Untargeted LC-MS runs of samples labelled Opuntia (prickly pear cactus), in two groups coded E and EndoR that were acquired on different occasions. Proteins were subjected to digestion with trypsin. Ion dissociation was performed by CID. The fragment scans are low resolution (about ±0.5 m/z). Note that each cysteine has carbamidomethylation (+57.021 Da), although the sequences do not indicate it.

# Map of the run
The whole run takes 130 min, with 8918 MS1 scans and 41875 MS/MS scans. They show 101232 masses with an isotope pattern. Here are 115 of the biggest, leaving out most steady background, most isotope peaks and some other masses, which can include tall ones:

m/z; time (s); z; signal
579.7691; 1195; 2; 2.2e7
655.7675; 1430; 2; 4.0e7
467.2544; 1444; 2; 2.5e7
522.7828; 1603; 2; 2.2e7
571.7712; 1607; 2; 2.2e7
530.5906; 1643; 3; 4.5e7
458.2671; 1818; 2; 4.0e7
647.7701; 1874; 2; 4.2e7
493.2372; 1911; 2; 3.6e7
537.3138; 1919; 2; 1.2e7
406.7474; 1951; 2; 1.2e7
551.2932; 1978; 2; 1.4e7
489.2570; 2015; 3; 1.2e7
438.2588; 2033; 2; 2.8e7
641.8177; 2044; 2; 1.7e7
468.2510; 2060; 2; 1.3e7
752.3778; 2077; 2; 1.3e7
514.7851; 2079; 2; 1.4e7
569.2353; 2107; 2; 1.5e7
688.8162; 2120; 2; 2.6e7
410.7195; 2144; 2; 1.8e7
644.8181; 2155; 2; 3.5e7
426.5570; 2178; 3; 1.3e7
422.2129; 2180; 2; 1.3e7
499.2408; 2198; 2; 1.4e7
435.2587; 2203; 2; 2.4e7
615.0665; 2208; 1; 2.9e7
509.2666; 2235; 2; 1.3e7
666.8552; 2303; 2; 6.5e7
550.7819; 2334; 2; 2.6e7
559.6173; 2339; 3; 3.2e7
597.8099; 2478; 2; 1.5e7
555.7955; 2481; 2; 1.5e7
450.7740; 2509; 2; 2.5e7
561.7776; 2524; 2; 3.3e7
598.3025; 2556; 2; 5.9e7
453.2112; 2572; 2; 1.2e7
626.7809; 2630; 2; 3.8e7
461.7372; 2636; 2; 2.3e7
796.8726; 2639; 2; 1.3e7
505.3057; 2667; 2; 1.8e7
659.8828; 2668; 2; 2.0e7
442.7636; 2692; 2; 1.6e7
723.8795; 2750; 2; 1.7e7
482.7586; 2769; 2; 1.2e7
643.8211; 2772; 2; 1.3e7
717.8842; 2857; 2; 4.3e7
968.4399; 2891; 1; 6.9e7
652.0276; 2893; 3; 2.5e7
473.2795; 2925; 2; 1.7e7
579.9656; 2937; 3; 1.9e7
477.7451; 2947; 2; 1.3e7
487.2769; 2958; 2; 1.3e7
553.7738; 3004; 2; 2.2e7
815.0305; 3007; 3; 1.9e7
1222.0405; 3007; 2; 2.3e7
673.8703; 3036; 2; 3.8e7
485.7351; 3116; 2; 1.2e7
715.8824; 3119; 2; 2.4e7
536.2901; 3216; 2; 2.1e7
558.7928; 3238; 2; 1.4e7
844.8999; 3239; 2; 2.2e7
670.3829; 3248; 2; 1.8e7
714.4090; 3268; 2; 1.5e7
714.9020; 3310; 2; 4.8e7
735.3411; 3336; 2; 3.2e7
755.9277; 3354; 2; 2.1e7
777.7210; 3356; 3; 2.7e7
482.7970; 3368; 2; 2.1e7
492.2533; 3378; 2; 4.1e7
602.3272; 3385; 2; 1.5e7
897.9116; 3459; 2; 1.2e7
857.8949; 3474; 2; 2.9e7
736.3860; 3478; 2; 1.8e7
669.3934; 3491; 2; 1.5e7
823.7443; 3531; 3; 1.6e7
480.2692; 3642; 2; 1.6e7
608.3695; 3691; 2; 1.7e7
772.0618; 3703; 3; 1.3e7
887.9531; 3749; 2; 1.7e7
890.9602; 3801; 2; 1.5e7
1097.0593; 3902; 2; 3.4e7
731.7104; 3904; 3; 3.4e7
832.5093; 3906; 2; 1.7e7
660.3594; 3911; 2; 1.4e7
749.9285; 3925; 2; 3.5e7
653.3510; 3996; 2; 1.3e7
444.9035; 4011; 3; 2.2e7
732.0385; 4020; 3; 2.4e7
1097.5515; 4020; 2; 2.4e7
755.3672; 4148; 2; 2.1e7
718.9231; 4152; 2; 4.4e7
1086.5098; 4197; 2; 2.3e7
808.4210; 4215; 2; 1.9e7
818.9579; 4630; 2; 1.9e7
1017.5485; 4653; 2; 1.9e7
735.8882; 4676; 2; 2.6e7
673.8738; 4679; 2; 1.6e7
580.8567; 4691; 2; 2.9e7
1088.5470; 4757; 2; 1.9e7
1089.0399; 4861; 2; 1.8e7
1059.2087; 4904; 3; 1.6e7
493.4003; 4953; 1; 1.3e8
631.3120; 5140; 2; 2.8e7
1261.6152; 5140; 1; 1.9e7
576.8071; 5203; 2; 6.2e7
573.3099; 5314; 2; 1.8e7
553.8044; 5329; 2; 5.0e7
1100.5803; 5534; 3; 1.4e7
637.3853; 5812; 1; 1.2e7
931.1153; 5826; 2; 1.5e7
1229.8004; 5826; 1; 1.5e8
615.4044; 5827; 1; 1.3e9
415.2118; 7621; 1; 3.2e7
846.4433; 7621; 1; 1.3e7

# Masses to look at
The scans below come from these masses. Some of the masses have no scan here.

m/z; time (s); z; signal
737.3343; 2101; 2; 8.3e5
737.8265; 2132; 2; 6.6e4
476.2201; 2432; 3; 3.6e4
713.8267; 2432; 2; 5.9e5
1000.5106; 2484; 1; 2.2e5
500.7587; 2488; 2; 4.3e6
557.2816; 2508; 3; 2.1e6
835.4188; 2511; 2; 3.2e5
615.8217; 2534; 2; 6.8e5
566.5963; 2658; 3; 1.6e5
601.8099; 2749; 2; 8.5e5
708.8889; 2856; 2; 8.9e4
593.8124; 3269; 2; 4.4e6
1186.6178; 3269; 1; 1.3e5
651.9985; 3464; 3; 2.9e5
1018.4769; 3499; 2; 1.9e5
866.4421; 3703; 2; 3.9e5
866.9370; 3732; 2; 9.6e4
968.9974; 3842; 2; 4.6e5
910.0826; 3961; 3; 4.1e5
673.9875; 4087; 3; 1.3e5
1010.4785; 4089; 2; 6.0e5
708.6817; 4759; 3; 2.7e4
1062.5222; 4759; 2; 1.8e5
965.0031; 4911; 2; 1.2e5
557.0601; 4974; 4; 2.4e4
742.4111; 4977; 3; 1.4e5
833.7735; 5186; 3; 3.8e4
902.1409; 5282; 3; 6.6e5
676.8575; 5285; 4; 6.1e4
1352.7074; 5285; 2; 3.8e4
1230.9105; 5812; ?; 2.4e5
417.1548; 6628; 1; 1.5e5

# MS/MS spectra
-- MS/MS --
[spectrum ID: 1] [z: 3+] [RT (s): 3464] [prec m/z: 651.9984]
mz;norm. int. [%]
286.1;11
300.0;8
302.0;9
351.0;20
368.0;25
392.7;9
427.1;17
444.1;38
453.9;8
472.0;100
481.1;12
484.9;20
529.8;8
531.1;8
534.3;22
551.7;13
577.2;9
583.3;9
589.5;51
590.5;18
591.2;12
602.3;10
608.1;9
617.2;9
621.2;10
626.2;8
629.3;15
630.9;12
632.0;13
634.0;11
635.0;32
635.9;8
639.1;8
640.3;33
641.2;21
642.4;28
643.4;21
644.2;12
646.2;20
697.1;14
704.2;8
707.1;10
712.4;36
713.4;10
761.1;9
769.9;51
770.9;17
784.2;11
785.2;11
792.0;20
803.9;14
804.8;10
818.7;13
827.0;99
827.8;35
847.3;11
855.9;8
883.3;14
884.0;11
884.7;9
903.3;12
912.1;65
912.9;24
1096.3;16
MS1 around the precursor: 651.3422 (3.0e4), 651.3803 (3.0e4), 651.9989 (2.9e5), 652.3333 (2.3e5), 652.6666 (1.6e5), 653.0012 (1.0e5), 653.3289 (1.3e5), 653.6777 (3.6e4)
Peptide matches:
1) MGLNDQDIVALSGGHTLGR (confident, 99%)
Annotation:
b3+ 302.0
y10++ or b9-H2O++ 484.9
b5+ 531.1
y11++ 534.3
y5+ 583.3
y17+++ 589.5
b12++ 629.3
y6+ 640.3
p-H2O+++ 646.2
y14-NH3++ 704.2
y14++ 712.4
y15++ 769.9
y8+ 784.2
y16++ 827.0
y18++ 912.1

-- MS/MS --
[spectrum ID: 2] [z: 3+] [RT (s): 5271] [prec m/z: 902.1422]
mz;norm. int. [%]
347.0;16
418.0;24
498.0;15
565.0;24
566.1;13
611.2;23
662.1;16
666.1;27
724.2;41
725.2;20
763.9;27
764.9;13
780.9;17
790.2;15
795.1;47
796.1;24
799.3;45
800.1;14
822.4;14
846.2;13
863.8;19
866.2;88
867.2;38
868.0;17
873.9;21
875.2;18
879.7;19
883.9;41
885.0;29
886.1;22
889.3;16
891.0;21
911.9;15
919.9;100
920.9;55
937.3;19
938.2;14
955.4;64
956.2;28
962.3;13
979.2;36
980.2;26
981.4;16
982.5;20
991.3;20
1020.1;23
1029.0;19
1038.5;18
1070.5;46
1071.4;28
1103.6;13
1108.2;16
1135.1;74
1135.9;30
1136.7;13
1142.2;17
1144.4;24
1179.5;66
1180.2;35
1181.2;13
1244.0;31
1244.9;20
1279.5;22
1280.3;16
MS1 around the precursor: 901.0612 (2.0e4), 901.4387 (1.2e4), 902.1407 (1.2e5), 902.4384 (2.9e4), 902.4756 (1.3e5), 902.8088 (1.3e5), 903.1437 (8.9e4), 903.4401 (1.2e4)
Peptide matches:
1) LDGLVIIGGVTSNTDAAQLAETFAEAK (confident, 99%)
Annotation:
y3+ 347.0
y4+ 418.0
b5+ 498.0
y5+ 565.0
b6+ 611.2
y6+ 666.1
b7+ 724.2
b7+ isotope 725.2
b16++ 763.9
y15++ or b17-H2O++ 790.2
y7+ 795.1
y7+ isotope 796.1
b17++ 799.3
y8+ 866.2
y8+ isotope 867.2
b19++ 919.9
b10+ 937.3
b10+ isotope 938.2
b20++ 955.4
y19++ or y9-NH3+ 962.3
y9+ 979.2
y9+ isotope 980.2
y20++ 991.3
b21++ 1020.1
b22++ 1070.5
b23-H2O++ 1135.1
b23++ or y23-H2O++ 1144.4
b24++ 1179.5
b25++ 1244.0
b26++ 1279.5

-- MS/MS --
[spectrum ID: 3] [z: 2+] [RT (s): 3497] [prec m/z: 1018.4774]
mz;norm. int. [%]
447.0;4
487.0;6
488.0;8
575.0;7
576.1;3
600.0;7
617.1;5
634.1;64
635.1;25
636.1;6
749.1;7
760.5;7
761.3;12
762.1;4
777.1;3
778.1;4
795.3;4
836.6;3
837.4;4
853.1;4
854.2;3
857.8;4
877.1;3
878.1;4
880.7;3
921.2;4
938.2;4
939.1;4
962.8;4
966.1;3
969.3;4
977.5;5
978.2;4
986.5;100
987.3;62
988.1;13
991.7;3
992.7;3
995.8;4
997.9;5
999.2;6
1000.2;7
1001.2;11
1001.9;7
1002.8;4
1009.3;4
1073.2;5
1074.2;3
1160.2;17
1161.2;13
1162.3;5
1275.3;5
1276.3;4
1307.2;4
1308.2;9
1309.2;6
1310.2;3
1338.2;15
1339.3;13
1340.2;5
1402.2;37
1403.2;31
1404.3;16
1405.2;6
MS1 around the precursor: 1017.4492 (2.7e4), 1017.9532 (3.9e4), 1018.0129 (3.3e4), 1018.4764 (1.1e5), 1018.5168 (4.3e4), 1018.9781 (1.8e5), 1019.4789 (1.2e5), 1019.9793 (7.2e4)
Peptide matches:
1) [Acetyl]-GSLM[Oxidation]AGWDSPVKDPNFEK (confident, 99%)
Annotation:
b4+ 447.0
b6+ 575.0
b6+ isotope 576.1
y5-NH3+ 617.1
y5+ 634.1
y5+ isotope 635.1
y6+ 749.1
b7+ 761.3
b7+ isotope 762.1
y10+ 1160.2
y10+ isotope 1161.2
y11+ 1275.3
y11+ isotope 1276.3
b13+ 1402.2
b13+ isotope 1403.2

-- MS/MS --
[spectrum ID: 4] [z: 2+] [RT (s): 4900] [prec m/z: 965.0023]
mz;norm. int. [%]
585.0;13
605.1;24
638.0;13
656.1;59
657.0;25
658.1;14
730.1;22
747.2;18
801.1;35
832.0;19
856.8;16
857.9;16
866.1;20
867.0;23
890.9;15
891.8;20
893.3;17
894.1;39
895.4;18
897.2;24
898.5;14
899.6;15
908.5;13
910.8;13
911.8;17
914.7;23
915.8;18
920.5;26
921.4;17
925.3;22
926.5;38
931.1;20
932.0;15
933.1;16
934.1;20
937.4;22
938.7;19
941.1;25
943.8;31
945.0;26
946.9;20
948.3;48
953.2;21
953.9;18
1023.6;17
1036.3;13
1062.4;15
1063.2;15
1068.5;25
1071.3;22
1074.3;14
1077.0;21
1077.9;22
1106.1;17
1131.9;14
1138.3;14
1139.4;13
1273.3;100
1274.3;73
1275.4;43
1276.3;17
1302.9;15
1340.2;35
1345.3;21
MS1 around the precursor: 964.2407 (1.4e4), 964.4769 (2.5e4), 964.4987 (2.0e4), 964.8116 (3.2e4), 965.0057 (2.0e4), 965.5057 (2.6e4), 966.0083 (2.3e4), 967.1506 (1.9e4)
Peptide matches:
1) ALEEAAAPLVAFLQNEDK (possible, 60%)
Annotation:
b7+ 656.1
b7+ isotope 657.0
y7+ 893.3

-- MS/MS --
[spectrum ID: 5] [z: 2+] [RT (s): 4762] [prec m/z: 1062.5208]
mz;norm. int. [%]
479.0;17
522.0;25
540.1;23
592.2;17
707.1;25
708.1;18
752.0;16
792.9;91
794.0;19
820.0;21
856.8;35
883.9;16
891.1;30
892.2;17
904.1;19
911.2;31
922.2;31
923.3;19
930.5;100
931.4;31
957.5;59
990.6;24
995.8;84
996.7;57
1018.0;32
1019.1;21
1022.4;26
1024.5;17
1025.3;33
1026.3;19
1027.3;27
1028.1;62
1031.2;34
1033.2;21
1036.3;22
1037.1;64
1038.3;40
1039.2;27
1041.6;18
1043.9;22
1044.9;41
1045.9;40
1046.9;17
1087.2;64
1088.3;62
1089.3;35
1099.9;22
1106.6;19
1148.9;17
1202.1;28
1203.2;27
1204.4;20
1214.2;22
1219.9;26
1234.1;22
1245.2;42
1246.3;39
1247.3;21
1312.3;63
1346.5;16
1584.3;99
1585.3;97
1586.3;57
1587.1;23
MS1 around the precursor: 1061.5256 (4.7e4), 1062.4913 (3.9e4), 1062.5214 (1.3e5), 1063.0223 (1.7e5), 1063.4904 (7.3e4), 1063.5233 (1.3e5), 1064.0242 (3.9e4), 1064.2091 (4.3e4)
Peptide matches:
1) TYFGAPDGLDPVALDLGSMGK (confident, 99%)
Annotation:
y5+ 479.0
b5-H2O+ 522.0
b5+ 540.1
y6+ 592.2
y7+ 707.1
b7+ 752.0
y16++ 792.9
y8+ 820.0
y18++ 856.8
y9+ 891.1
y9+ isotope 892.2
b9-H2O+ 904.1
b9+ 922.2
b9+ isotope 923.3
y19++ 930.5
b10+ 1037.1
y11+ 1087.2
y12+ 1202.1
y16+ 1584.3
y16+ isotope 1585.3

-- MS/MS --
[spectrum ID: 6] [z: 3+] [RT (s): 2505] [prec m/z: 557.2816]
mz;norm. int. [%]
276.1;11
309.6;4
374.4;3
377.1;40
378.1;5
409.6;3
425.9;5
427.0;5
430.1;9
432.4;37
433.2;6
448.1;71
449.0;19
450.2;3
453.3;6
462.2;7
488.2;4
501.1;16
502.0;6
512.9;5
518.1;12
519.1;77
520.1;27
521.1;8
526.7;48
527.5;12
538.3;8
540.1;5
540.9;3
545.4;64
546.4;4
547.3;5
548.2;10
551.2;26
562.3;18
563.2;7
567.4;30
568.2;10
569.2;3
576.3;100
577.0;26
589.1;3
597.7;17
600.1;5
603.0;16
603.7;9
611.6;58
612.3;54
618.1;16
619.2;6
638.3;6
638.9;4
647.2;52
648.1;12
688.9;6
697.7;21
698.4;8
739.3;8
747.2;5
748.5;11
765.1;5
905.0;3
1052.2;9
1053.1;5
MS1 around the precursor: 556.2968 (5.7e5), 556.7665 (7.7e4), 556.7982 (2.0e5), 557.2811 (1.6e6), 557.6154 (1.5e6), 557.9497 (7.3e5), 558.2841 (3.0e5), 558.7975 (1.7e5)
Peptide matches:
1) WLHDNVSAEVAATTR (confident, 99%)
Annotation:
y2+ 276.1
y6++ 309.6
y3+ 377.1
y3+ isotope 378.1
y8++ 409.6
y4-H2O+ 430.1
y4+ 448.1
y4+ isotope 449.0
b8++ 462.2
y5-H2O+ 501.1
y5-H2O+ isotope 502.0
b9-NH3++ or b9-H2O++ 518.1
y5+ 519.1
y5+ isotope 520.1
b9++ 526.7
b10-H2O++ 567.4
b10++ 576.3
y6-H2O+ 600.1
b11++ 611.6
y6+ 618.1
y6+ isotope 619.2
b12++ 647.2
b13++ 697.7
b14-H2O++ 739.3
b14++ 748.5

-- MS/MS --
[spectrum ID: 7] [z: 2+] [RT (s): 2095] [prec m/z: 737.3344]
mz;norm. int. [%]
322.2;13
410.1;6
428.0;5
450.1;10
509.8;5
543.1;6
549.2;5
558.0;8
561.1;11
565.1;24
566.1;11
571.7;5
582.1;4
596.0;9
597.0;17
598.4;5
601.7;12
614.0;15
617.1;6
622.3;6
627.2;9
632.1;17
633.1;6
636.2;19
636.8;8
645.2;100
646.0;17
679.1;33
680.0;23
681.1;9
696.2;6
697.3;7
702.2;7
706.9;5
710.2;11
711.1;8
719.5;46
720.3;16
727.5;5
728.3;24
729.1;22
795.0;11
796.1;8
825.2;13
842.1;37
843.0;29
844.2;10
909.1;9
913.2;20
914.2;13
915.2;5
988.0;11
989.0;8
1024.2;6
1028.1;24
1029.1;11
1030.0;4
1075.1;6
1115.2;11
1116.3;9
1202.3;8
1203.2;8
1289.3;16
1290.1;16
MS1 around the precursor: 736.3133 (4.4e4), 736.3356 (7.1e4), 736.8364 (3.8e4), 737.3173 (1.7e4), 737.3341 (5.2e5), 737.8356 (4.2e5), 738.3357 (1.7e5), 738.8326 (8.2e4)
Peptide matches:
1) AISSSDAYNDQFR (confident, 99%)
Annotation:
b5-H2O+ 428.0
y3+ 450.1
b6-H2O+ 543.1
y9-H2O++ 549.2
y9++ 558.0
b6+ 561.1
y4+ 565.1
y4+ isotope 566.1
y10++ 601.7
b7-H2O+ 614.0
b7+ 632.1
b7+ isotope 633.1
y11-H2O++ 636.2
y11++ 645.2
y5+ 679.1
p-H2O++ 728.3
y6-NH3+ 825.2
y6+ 842.1
b9+ 909.1
y7+ 913.2
y7+ isotope 914.2
b10+ 1024.2
y8+ 1028.1
y8+ isotope 1029.1
y9+ 1115.2
y9+ isotope 1116.3
y10+ 1202.3
y10+ isotope 1203.2
y11+ 1289.3

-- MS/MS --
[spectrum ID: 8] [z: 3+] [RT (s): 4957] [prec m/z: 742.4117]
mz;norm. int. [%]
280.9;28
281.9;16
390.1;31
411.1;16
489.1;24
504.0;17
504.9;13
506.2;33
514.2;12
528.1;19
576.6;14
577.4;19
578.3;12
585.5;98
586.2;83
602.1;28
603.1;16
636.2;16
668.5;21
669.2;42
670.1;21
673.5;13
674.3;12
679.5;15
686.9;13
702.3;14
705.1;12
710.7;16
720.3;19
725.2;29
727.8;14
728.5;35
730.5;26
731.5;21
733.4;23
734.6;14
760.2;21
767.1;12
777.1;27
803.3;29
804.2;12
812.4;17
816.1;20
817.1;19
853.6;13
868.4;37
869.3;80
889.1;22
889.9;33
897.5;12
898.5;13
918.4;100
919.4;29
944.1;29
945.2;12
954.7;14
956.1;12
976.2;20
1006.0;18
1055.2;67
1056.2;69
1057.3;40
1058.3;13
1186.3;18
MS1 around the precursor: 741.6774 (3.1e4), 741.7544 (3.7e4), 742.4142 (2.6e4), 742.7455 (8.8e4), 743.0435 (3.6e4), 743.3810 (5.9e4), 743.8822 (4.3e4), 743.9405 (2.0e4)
Peptide matches:
1) TLYSALHGLVPALESAIVDQK (confident, 99%)
Annotation:
y3+ 390.1
y4+ 489.1
b10++ or y10-H2O++ 528.1
b11++ or y11-H2O++ 576.6
y11++ 585.5
y5+ 602.1
b13++ 669.2
y14++ 720.3
b14++ 733.4
y7+ 760.2
b15++ 777.1
b16-H2O++ 803.3
b16++ 812.4
b17++ 869.3
y8+ 889.1
b18++ 918.4
b19++ 976.2
y19++ 1006.0
b10+ 1055.2

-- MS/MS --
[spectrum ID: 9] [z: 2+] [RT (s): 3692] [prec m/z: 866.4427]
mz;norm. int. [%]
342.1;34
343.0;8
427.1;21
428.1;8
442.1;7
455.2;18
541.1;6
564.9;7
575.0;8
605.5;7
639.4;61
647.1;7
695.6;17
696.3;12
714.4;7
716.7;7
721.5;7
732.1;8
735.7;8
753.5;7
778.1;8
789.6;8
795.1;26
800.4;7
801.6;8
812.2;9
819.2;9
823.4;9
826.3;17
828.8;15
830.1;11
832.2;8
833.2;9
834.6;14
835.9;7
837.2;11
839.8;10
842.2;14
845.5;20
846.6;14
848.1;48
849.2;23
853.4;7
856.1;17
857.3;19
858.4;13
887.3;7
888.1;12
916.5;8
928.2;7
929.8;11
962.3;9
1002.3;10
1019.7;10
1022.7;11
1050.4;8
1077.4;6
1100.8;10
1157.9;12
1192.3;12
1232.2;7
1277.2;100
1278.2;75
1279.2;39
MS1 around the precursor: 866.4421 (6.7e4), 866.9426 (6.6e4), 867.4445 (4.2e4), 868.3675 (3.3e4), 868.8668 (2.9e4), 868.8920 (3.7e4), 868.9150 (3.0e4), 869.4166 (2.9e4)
Peptide matches:
1) LIDIPMSNCINSGIGK (probable, 90%)
Annotation:
b3+ 342.1
a4+ 427.1
b4+ 455.2
y6+ 575.0
y12++ 639.4
y8+ 848.1
y8+ isotope 849.2
p-H2O++ 857.3
y9+ 962.3
y12+ 1277.2
y12+ isotope 1278.2

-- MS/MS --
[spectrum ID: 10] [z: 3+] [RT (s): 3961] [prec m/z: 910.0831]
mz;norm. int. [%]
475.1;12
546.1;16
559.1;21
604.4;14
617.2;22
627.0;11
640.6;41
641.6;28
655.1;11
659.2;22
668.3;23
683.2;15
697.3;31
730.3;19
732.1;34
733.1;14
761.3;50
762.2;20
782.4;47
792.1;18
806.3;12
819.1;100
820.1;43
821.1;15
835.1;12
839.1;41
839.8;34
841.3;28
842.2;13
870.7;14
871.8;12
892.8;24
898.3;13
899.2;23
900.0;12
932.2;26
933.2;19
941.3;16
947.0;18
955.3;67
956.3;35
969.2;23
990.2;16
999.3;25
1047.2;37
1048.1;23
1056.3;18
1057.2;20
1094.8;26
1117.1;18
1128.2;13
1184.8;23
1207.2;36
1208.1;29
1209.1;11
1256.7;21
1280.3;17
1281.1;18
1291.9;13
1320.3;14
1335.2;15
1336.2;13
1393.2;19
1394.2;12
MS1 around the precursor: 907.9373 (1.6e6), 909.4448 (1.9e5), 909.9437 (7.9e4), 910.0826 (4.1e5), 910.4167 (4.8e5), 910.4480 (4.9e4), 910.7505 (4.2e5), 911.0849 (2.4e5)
Peptide matches:
1) PAWNADHPVEYIQCDISDAADAAAK (confident, 99%)
Annotation:
y5+ 475.1
y6+ 546.1
b10++ 559.1
y7+ 617.2
b11++ 640.6
b6+ 655.1
y13++ 668.3
b12++ 697.3
y8+ 732.1
y8+ isotope 733.1
b13++ 761.3
b7+ 792.1
y15++ 806.3
y9+ 819.1
y9+ isotope 820.1
b14++ 841.3
y16++ 870.7
b15++ 899.2
y10+ 932.2
y10+ isotope 933.2
b16++ 955.3
y18++ 969.2
y11+ 1047.2
y11+ isotope 1048.1
b18++ 1056.3
y20++ 1094.8
b21++ 1184.8
y12+ 1207.2
y12+ isotope 1208.1
b11+ or y23++ 1280.3

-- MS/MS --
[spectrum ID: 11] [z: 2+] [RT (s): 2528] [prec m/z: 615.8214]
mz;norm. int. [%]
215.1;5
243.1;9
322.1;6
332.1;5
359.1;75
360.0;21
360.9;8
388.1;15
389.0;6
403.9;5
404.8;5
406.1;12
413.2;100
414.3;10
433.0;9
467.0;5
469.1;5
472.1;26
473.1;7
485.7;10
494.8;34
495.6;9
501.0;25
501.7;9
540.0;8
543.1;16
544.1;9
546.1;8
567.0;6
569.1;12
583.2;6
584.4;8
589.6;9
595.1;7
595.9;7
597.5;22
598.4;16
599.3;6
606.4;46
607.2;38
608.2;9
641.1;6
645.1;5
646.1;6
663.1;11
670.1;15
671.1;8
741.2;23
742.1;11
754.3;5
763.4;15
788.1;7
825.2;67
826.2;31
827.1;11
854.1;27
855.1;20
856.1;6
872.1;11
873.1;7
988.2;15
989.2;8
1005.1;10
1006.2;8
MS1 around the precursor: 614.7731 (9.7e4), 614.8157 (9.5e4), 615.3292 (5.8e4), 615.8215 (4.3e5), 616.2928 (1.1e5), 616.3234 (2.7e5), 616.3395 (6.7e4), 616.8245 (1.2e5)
Peptide matches:
1) ELYPNAALPDK (confident, 99%)
Annotation:
a2+ 215.1
b2+ 243.1
y3+ 359.1
y3+ isotope 360.0
b3-H2O+ 388.1
b3+ 406.1
y8++ 413.2
y4+ 472.1
y4+ isotope 473.1
y9++ 494.8
y5+ 543.1
p-H2O++ 606.4
b6-H2O+ 670.1
b7-H2O+ 741.2
b7-H2O+ isotope 742.1
y8+ 825.2
y8+ isotope 826.2
y9+ 988.2
y9+ isotope 989.2

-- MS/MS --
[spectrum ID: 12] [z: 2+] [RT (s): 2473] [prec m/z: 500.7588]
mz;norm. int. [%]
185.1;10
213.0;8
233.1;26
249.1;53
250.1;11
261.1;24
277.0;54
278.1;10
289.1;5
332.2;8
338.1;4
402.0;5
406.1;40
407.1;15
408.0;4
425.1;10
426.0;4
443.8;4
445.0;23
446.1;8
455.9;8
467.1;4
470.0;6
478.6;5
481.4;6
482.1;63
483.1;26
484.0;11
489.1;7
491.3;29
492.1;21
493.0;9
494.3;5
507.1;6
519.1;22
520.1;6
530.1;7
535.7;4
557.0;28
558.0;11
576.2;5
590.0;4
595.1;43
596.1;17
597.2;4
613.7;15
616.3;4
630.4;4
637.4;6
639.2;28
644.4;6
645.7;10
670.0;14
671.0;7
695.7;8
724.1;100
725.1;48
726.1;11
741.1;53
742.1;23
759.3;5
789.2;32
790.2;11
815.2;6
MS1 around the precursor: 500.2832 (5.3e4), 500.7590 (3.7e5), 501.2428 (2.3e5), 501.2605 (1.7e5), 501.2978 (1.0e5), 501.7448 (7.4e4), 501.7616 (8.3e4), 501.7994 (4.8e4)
Peptide matches:
1) YLEIGSYR (confident, 99%)
Annotation:
a2+ 249.1
b2+ 277.0
y2+ 338.1
b3+ 406.1
y3+ 425.1
y3+ isotope 426.0
y4+ 482.1
y4+ isotope 483.1
b4+ 519.1
b4+ isotope 520.1
b5+ 576.2
y5+ 595.1
y5+ isotope 596.1
y6+ 724.1
y6+ isotope 725.1

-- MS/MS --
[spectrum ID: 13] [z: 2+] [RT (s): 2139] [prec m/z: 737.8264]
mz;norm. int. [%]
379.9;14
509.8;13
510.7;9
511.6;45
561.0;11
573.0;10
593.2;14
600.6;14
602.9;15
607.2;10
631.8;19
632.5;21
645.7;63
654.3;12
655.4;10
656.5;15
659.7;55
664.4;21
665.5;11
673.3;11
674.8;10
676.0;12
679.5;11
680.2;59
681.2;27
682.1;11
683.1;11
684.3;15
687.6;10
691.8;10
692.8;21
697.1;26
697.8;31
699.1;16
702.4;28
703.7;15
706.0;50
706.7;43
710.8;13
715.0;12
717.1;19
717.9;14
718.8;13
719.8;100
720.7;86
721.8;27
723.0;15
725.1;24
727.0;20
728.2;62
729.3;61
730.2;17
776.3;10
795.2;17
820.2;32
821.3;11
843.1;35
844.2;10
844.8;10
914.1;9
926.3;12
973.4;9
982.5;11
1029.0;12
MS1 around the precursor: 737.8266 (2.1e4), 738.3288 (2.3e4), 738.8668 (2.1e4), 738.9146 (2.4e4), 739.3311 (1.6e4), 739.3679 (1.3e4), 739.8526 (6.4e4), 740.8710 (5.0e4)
Peptide matches:
1) AISSSDAYN[Deamidated]DQFR (likely, 65%)
2) AISSSDAYNDQ[Deamidated]FR (unlikely, 35%)
Annotation for the first candidate:
b6+ 561.0
y11++ 645.7
y5+ 680.2
y5+ isotope 681.2
y12++ 702.4
b8+ 795.2
y6+ 843.1
y6+ isotope 844.2
y7+ 914.1

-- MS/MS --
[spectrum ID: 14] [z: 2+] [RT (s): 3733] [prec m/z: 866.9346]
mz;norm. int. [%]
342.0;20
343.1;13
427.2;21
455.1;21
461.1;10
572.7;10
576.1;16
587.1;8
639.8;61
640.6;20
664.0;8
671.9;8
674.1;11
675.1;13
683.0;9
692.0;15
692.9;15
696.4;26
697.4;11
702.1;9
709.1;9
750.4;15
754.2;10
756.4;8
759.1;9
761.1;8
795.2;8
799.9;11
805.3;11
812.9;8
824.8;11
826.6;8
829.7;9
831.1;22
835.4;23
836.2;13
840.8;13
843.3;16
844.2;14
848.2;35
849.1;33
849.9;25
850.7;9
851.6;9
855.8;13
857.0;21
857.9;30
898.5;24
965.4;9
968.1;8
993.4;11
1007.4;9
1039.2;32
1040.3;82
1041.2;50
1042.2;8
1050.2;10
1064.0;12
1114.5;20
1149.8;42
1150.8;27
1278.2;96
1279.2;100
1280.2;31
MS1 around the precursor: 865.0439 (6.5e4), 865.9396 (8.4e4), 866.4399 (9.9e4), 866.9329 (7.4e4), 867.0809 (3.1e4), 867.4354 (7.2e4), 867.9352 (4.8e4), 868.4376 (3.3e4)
Peptide matches:
1) LIDIPMSNCIN[Deamidated]SGIGK (possible, 45%)
2) LIDIPMSN[Deamidated]CINSGIGK (unlikely, 10%)
Annotation for the first candidate:
b3+ 342.0
a4+ 427.2
b4+ 455.1
y5+ 461.1
y6+ 576.1
y12++ 639.8
y13++ 696.4
p-H2O++ 857.9
y10+ 1050.2
y12+ 1278.2

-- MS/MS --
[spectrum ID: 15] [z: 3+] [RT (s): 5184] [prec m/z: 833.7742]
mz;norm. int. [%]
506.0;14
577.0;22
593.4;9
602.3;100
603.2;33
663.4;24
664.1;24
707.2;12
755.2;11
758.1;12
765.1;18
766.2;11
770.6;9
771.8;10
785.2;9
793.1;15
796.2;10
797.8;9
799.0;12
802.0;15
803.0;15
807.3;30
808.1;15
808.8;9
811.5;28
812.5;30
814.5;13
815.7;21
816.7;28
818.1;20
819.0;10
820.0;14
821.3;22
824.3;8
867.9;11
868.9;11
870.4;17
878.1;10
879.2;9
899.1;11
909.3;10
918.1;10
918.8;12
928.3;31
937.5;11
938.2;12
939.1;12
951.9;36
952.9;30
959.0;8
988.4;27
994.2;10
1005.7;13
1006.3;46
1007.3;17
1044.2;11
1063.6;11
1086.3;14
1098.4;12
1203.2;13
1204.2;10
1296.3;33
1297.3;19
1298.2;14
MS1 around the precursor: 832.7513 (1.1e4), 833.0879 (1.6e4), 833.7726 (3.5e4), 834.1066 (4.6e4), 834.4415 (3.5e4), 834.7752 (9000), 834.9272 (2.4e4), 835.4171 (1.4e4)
Peptide matches:
1) VISLGIGDTTEPIPEVITSAMAER (probable, 90%)
Annotation:
y4+ 506.0
y5+ 577.0
y11++ 602.3
y13++ 707.2
b8+ 755.2
y7+ 765.1
y7+ isotope 766.2
y14++ 771.8
b16++ 811.5
b17++ 867.9
y8+ 878.1
y18++ 959.0
y19-H2O++ 1006.3
y20++ 1044.2
b11+ 1086.3
b22++ 1098.4
b13+ 1296.3
b13+ isotope 1297.3

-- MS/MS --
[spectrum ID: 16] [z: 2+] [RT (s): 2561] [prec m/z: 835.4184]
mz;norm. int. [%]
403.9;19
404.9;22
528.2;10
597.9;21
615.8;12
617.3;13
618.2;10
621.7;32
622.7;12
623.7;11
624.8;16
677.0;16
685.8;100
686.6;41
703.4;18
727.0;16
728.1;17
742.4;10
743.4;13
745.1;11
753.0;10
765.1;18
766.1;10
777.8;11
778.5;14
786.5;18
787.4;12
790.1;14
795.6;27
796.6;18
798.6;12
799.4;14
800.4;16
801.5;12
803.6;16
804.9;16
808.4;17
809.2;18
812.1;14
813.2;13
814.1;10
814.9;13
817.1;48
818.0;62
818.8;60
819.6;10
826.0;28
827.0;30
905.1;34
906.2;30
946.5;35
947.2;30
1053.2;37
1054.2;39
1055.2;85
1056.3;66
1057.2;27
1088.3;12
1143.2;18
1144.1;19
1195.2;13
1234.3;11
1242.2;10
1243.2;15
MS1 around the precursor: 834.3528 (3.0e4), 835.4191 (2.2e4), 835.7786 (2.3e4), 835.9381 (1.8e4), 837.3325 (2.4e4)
Peptide matches:
1) WLHDNVSAEVAATTR (probable, 90%)
Annotation:
y12++ 617.3
y13++ 685.8
y14++ 742.4
b6+ 765.1
b6+ isotope 766.1
y8+ 818.0
y9+ 905.1

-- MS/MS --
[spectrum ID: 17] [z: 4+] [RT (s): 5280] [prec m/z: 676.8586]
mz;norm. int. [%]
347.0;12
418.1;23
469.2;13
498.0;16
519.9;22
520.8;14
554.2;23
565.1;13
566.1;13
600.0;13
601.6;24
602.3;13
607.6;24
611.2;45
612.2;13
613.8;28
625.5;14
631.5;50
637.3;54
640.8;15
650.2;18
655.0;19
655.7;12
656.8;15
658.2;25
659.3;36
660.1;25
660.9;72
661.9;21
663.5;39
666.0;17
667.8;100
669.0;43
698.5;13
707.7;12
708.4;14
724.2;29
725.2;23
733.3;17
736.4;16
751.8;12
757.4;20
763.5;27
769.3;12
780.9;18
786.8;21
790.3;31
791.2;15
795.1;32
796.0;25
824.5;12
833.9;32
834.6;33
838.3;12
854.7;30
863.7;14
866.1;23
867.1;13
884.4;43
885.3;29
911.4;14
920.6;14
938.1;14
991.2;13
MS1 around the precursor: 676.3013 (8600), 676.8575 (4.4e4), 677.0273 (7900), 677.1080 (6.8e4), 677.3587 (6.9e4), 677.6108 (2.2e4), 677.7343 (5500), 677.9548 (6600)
The same neutral mass as scan 2, in a different charge state and at about the same time. Recurring here: scan 2's b6+, b7+, y3+, y4+, y5+, y6+, y7+ and y8+.
Peptide matches:
1) LDGLVIIGGVTSNTDAAQLAETFAEAK (confident, 99%)
Annotation:
y3+ 347.0
y4+ 418.1
b5+ 498.0
y5+ 565.1
b6+ 611.2
b6+ isotope 612.2
y6+ 666.0
b7+ 724.2
y14++ 733.3
y15++ 790.3
y7+ 795.1
y16++ 833.9
b9+ 838.3
y8+ 866.1
y8+ isotope 867.1
y17++ 884.4

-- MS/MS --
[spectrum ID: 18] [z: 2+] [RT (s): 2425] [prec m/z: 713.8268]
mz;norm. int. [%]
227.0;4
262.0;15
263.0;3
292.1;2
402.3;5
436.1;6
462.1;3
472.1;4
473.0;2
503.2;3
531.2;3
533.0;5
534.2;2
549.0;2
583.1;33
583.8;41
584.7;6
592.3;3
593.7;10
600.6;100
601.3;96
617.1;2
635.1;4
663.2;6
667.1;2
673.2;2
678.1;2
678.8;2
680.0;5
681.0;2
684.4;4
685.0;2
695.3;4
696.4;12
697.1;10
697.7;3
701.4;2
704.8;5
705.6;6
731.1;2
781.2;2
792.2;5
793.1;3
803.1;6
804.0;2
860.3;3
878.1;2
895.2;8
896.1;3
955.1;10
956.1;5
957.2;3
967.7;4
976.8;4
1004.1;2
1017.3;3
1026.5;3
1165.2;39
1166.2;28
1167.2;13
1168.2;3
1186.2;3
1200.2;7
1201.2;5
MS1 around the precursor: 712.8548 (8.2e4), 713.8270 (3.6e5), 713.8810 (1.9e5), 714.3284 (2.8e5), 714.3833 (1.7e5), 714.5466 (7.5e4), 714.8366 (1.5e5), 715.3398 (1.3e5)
Peptide matches:
1) TCPIYENICTR (confident, 99%)
Annotation:
b2+ 262.0
y3+ 436.1
b4+ 472.1
y4-H2O+ 531.2
y4+ 549.0
y9++ 583.8
b5-H2O+ 617.1
b5+ 635.1
p-H2O++ 704.8
y6+ 792.2
y6+ isotope 793.1
b7-H2O+ 860.3
b7+ 878.1
y7+ 955.1
y7+ isotope 956.1
y9+ 1165.2
y9+ isotope 1166.2

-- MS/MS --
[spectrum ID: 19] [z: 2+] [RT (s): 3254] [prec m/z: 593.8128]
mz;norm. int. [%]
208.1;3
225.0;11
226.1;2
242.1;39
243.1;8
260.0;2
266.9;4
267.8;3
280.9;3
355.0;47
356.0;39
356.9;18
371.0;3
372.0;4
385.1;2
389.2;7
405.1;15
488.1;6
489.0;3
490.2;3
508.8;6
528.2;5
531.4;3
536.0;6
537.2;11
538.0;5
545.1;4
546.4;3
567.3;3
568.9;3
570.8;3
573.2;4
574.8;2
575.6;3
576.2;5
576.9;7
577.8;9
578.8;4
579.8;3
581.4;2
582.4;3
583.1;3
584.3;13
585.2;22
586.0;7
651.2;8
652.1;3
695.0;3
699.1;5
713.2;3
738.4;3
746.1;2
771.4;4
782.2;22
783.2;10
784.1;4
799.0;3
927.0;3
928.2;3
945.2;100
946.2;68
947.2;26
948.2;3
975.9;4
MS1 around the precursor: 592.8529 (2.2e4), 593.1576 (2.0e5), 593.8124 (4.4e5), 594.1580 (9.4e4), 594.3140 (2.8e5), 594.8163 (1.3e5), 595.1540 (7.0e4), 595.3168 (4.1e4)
Peptide matches:
1) LQYMYVELK (confident, 99%)
Annotation:
b2-NH3+ 225.0
b2+ 242.1
y2+ 260.0
y3+ 389.2
b3+ 405.1
y4+ 488.1
b4+ 536.0
y8++ 537.2
y5+ 651.2
y5+ isotope 652.1
b5+ 699.1
y6+ 782.2
y6+ isotope 783.2
y7+ 945.2
y7+ isotope 946.2

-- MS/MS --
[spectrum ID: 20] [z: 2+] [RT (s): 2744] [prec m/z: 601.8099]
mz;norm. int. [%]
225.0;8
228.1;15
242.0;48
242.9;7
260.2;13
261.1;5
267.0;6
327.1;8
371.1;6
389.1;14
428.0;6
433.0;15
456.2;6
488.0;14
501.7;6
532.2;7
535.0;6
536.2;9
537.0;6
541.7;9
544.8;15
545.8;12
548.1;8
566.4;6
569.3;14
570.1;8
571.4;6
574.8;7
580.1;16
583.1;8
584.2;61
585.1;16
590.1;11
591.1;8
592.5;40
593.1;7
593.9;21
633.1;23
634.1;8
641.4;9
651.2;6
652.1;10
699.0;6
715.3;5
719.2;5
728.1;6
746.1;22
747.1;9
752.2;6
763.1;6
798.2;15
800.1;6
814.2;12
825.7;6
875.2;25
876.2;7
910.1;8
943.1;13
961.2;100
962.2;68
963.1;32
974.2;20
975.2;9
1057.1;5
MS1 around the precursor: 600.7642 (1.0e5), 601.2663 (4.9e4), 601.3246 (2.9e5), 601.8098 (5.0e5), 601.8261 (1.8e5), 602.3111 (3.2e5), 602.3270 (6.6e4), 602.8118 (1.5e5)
Against scan 19, this peptide measures about 15.99 Da heavier. Shared peaks include that scan's b2+, y2+, y3+, y4+ and y5+. Moved by the same mass: that scan's b5+ to 715.3, y6+ to 798.2, y7+ to 961.2.
Peptide matches:
1) LQYM[Oxidation]YVELK (confident, 99%)
Annotation:
b2-NH3+ 225.0
b2+ 242.0
y2+ 260.2
y3-H2O+ 371.1
y3+ 389.1
y4+ 488.0
b4-NH3+ 535.0
p-H2O++ 592.5
y5-H2O+ 633.1
y5+ 651.2
b5+ 715.3
y6+ 798.2
b6+ 814.2
b7+ 943.1
y7+ 961.2
y7+ isotope 962.2

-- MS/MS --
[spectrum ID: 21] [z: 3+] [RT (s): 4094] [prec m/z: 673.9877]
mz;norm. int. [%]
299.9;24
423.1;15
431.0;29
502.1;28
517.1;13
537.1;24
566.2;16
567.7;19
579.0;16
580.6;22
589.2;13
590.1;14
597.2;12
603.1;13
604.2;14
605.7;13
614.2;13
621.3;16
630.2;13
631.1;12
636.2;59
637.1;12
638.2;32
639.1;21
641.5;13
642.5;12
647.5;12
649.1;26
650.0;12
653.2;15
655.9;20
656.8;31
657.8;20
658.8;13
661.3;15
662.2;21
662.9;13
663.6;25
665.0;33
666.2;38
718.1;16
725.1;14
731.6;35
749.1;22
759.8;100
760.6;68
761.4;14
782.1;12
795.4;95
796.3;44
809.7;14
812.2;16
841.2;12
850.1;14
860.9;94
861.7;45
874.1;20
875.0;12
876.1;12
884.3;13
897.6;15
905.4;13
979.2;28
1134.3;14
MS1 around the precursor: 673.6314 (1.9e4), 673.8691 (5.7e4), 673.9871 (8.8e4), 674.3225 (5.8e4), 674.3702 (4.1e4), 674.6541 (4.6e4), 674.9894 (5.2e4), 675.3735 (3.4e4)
Peptide matches:
1) [Acetyl]-GSLMAGWDSPVKDPNFEK (confident, 99%)
Annotation:
b3+ 299.9
y3+ 423.1
b4+ 431.0
b5+ 502.1
y4+ 537.1
y10++ 580.6
b12++ 636.2
y11++ 638.2
y12++ 731.6
y6+ 749.1
y13++ 759.8
y14++ 795.4
y15++ 860.9

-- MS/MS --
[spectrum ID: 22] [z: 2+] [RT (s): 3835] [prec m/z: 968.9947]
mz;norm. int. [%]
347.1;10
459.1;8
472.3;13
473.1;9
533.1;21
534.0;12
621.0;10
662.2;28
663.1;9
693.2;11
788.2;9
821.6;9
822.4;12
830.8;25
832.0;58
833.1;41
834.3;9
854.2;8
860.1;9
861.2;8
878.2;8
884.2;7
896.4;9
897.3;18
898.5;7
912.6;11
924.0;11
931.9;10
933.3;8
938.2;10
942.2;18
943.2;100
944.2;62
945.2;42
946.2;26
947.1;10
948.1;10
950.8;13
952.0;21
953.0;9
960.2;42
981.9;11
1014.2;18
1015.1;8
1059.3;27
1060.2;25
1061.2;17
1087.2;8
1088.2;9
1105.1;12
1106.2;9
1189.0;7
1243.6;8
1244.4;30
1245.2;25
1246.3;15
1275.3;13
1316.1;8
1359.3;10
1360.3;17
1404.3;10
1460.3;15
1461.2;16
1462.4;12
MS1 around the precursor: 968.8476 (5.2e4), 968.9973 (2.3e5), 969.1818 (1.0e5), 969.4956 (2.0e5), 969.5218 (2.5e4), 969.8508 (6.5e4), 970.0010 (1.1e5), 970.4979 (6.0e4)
Peptide matches:
1) LYSITDGQVQGLEGELSK (confident, 99%)
Annotation:
y3+ 347.1
b4-H2O+ or y4-NH3+ 459.1
y5+ 533.1
y6+ 662.2
y6+ isotope 663.1
b6+ 693.2
y16++ 830.8
y8+ 832.0
b8-H2O+ 860.1
b8+ 878.2
y9-H2O+ 942.2
y9-NH3+ 943.2
y9-NH3+ isotope 944.2
y9+ 960.2
y10+ 1059.3
b10-H2O+ 1087.2
b10-NH3+ 1088.2
b10+ 1105.1
b10+ isotope 1106.2
y12+ 1244.4
y12+ isotope 1245.2
b12+ 1275.3
y13+ 1359.3
b13+ 1404.3
y14+ 1460.3
b14+ 1461.2
b14+ isotope 1462.4

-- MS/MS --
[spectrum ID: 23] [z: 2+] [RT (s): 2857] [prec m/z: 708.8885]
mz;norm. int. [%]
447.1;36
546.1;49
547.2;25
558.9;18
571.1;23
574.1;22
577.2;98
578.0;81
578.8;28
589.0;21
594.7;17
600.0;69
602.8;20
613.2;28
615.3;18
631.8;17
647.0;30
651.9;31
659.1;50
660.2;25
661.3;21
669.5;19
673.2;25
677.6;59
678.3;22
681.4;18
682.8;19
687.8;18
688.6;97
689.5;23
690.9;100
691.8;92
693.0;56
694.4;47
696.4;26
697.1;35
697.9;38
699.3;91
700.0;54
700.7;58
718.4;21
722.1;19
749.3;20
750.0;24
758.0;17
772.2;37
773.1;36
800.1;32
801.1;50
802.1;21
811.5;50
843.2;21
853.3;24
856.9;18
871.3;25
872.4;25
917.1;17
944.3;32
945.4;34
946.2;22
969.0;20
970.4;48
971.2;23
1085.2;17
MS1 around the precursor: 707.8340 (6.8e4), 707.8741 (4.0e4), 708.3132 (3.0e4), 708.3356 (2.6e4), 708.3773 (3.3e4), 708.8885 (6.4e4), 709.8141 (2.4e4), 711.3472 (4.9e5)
Peptide matches:
1) GGSTAVTAILVDGQK (confident, 99%)
Annotation:
y4+ 447.1
y5+ 546.1
b7+ 574.1
y13++ 651.9
y6+ 659.1
y6+ isotope 660.2
p-H2O++ 700.0
y7+ 772.2
y8+ 843.2
b10-H2O+ 853.3
b10+ 871.3
y9+ 944.3
b11+ 970.4
b11+ isotope 971.2

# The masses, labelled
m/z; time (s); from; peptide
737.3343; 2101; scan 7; AISSSDAYNDQFR
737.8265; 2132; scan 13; AISSSDAYN[Deamidated]DQFR (site uncertain)
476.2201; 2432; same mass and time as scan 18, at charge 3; TCPIYENICTR
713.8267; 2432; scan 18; TCPIYENICTR
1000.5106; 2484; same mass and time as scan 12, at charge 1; YLEIGSYR
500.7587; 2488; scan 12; YLEIGSYR
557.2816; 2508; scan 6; WLHDNVSAEVAATTR
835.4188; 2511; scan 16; WLHDNVSAEVAATTR
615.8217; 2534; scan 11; ELYPNAALPDK
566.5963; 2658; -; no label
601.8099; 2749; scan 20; LQYM[Oxidation]YVELK
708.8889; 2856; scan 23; GGSTAVTAILVDGQK
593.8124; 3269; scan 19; LQYMYVELK
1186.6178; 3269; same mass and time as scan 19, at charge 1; LQYMYVELK
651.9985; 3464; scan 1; MGLNDQDIVALSGGHTLGR
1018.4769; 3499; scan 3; [Acetyl]-GSLM[Oxidation]AGWDSPVKDPNFEK
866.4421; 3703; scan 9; LIDIPMSNCINSGIGK
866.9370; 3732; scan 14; LIDIPMSNCIN[Deamidated]SGIGK (only a guess)
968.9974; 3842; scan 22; LYSITDGQVQGLEGELSK
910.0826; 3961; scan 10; PAWNADHPVEYIQCDISDAADAAAK
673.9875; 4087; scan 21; [Acetyl]-GSLMAGWDSPVKDPNFEK
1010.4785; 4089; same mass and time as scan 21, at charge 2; [Acetyl]-GSLMAGWDSPVKDPNFEK
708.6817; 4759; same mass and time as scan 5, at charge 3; TYFGAPDGLDPVALDLGSMGK
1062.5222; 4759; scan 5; TYFGAPDGLDPVALDLGSMGK
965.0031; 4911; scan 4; ALEEAAAPLVAFLQNEDK (uncertain)
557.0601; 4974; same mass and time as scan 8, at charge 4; TLYSALHGLVPALESAIVDQK
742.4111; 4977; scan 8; TLYSALHGLVPALESAIVDQK
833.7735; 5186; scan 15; VISLGIGDTTEPIPEVITSAMAER
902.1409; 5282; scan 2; LDGLVIIGGVTSNTDAAQLAETFAEAK
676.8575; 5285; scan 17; LDGLVIIGGVTSNTDAAQLAETFAEAK
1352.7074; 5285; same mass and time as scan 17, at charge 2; LDGLVIIGGVTSNTDAAQLAETFAEAK
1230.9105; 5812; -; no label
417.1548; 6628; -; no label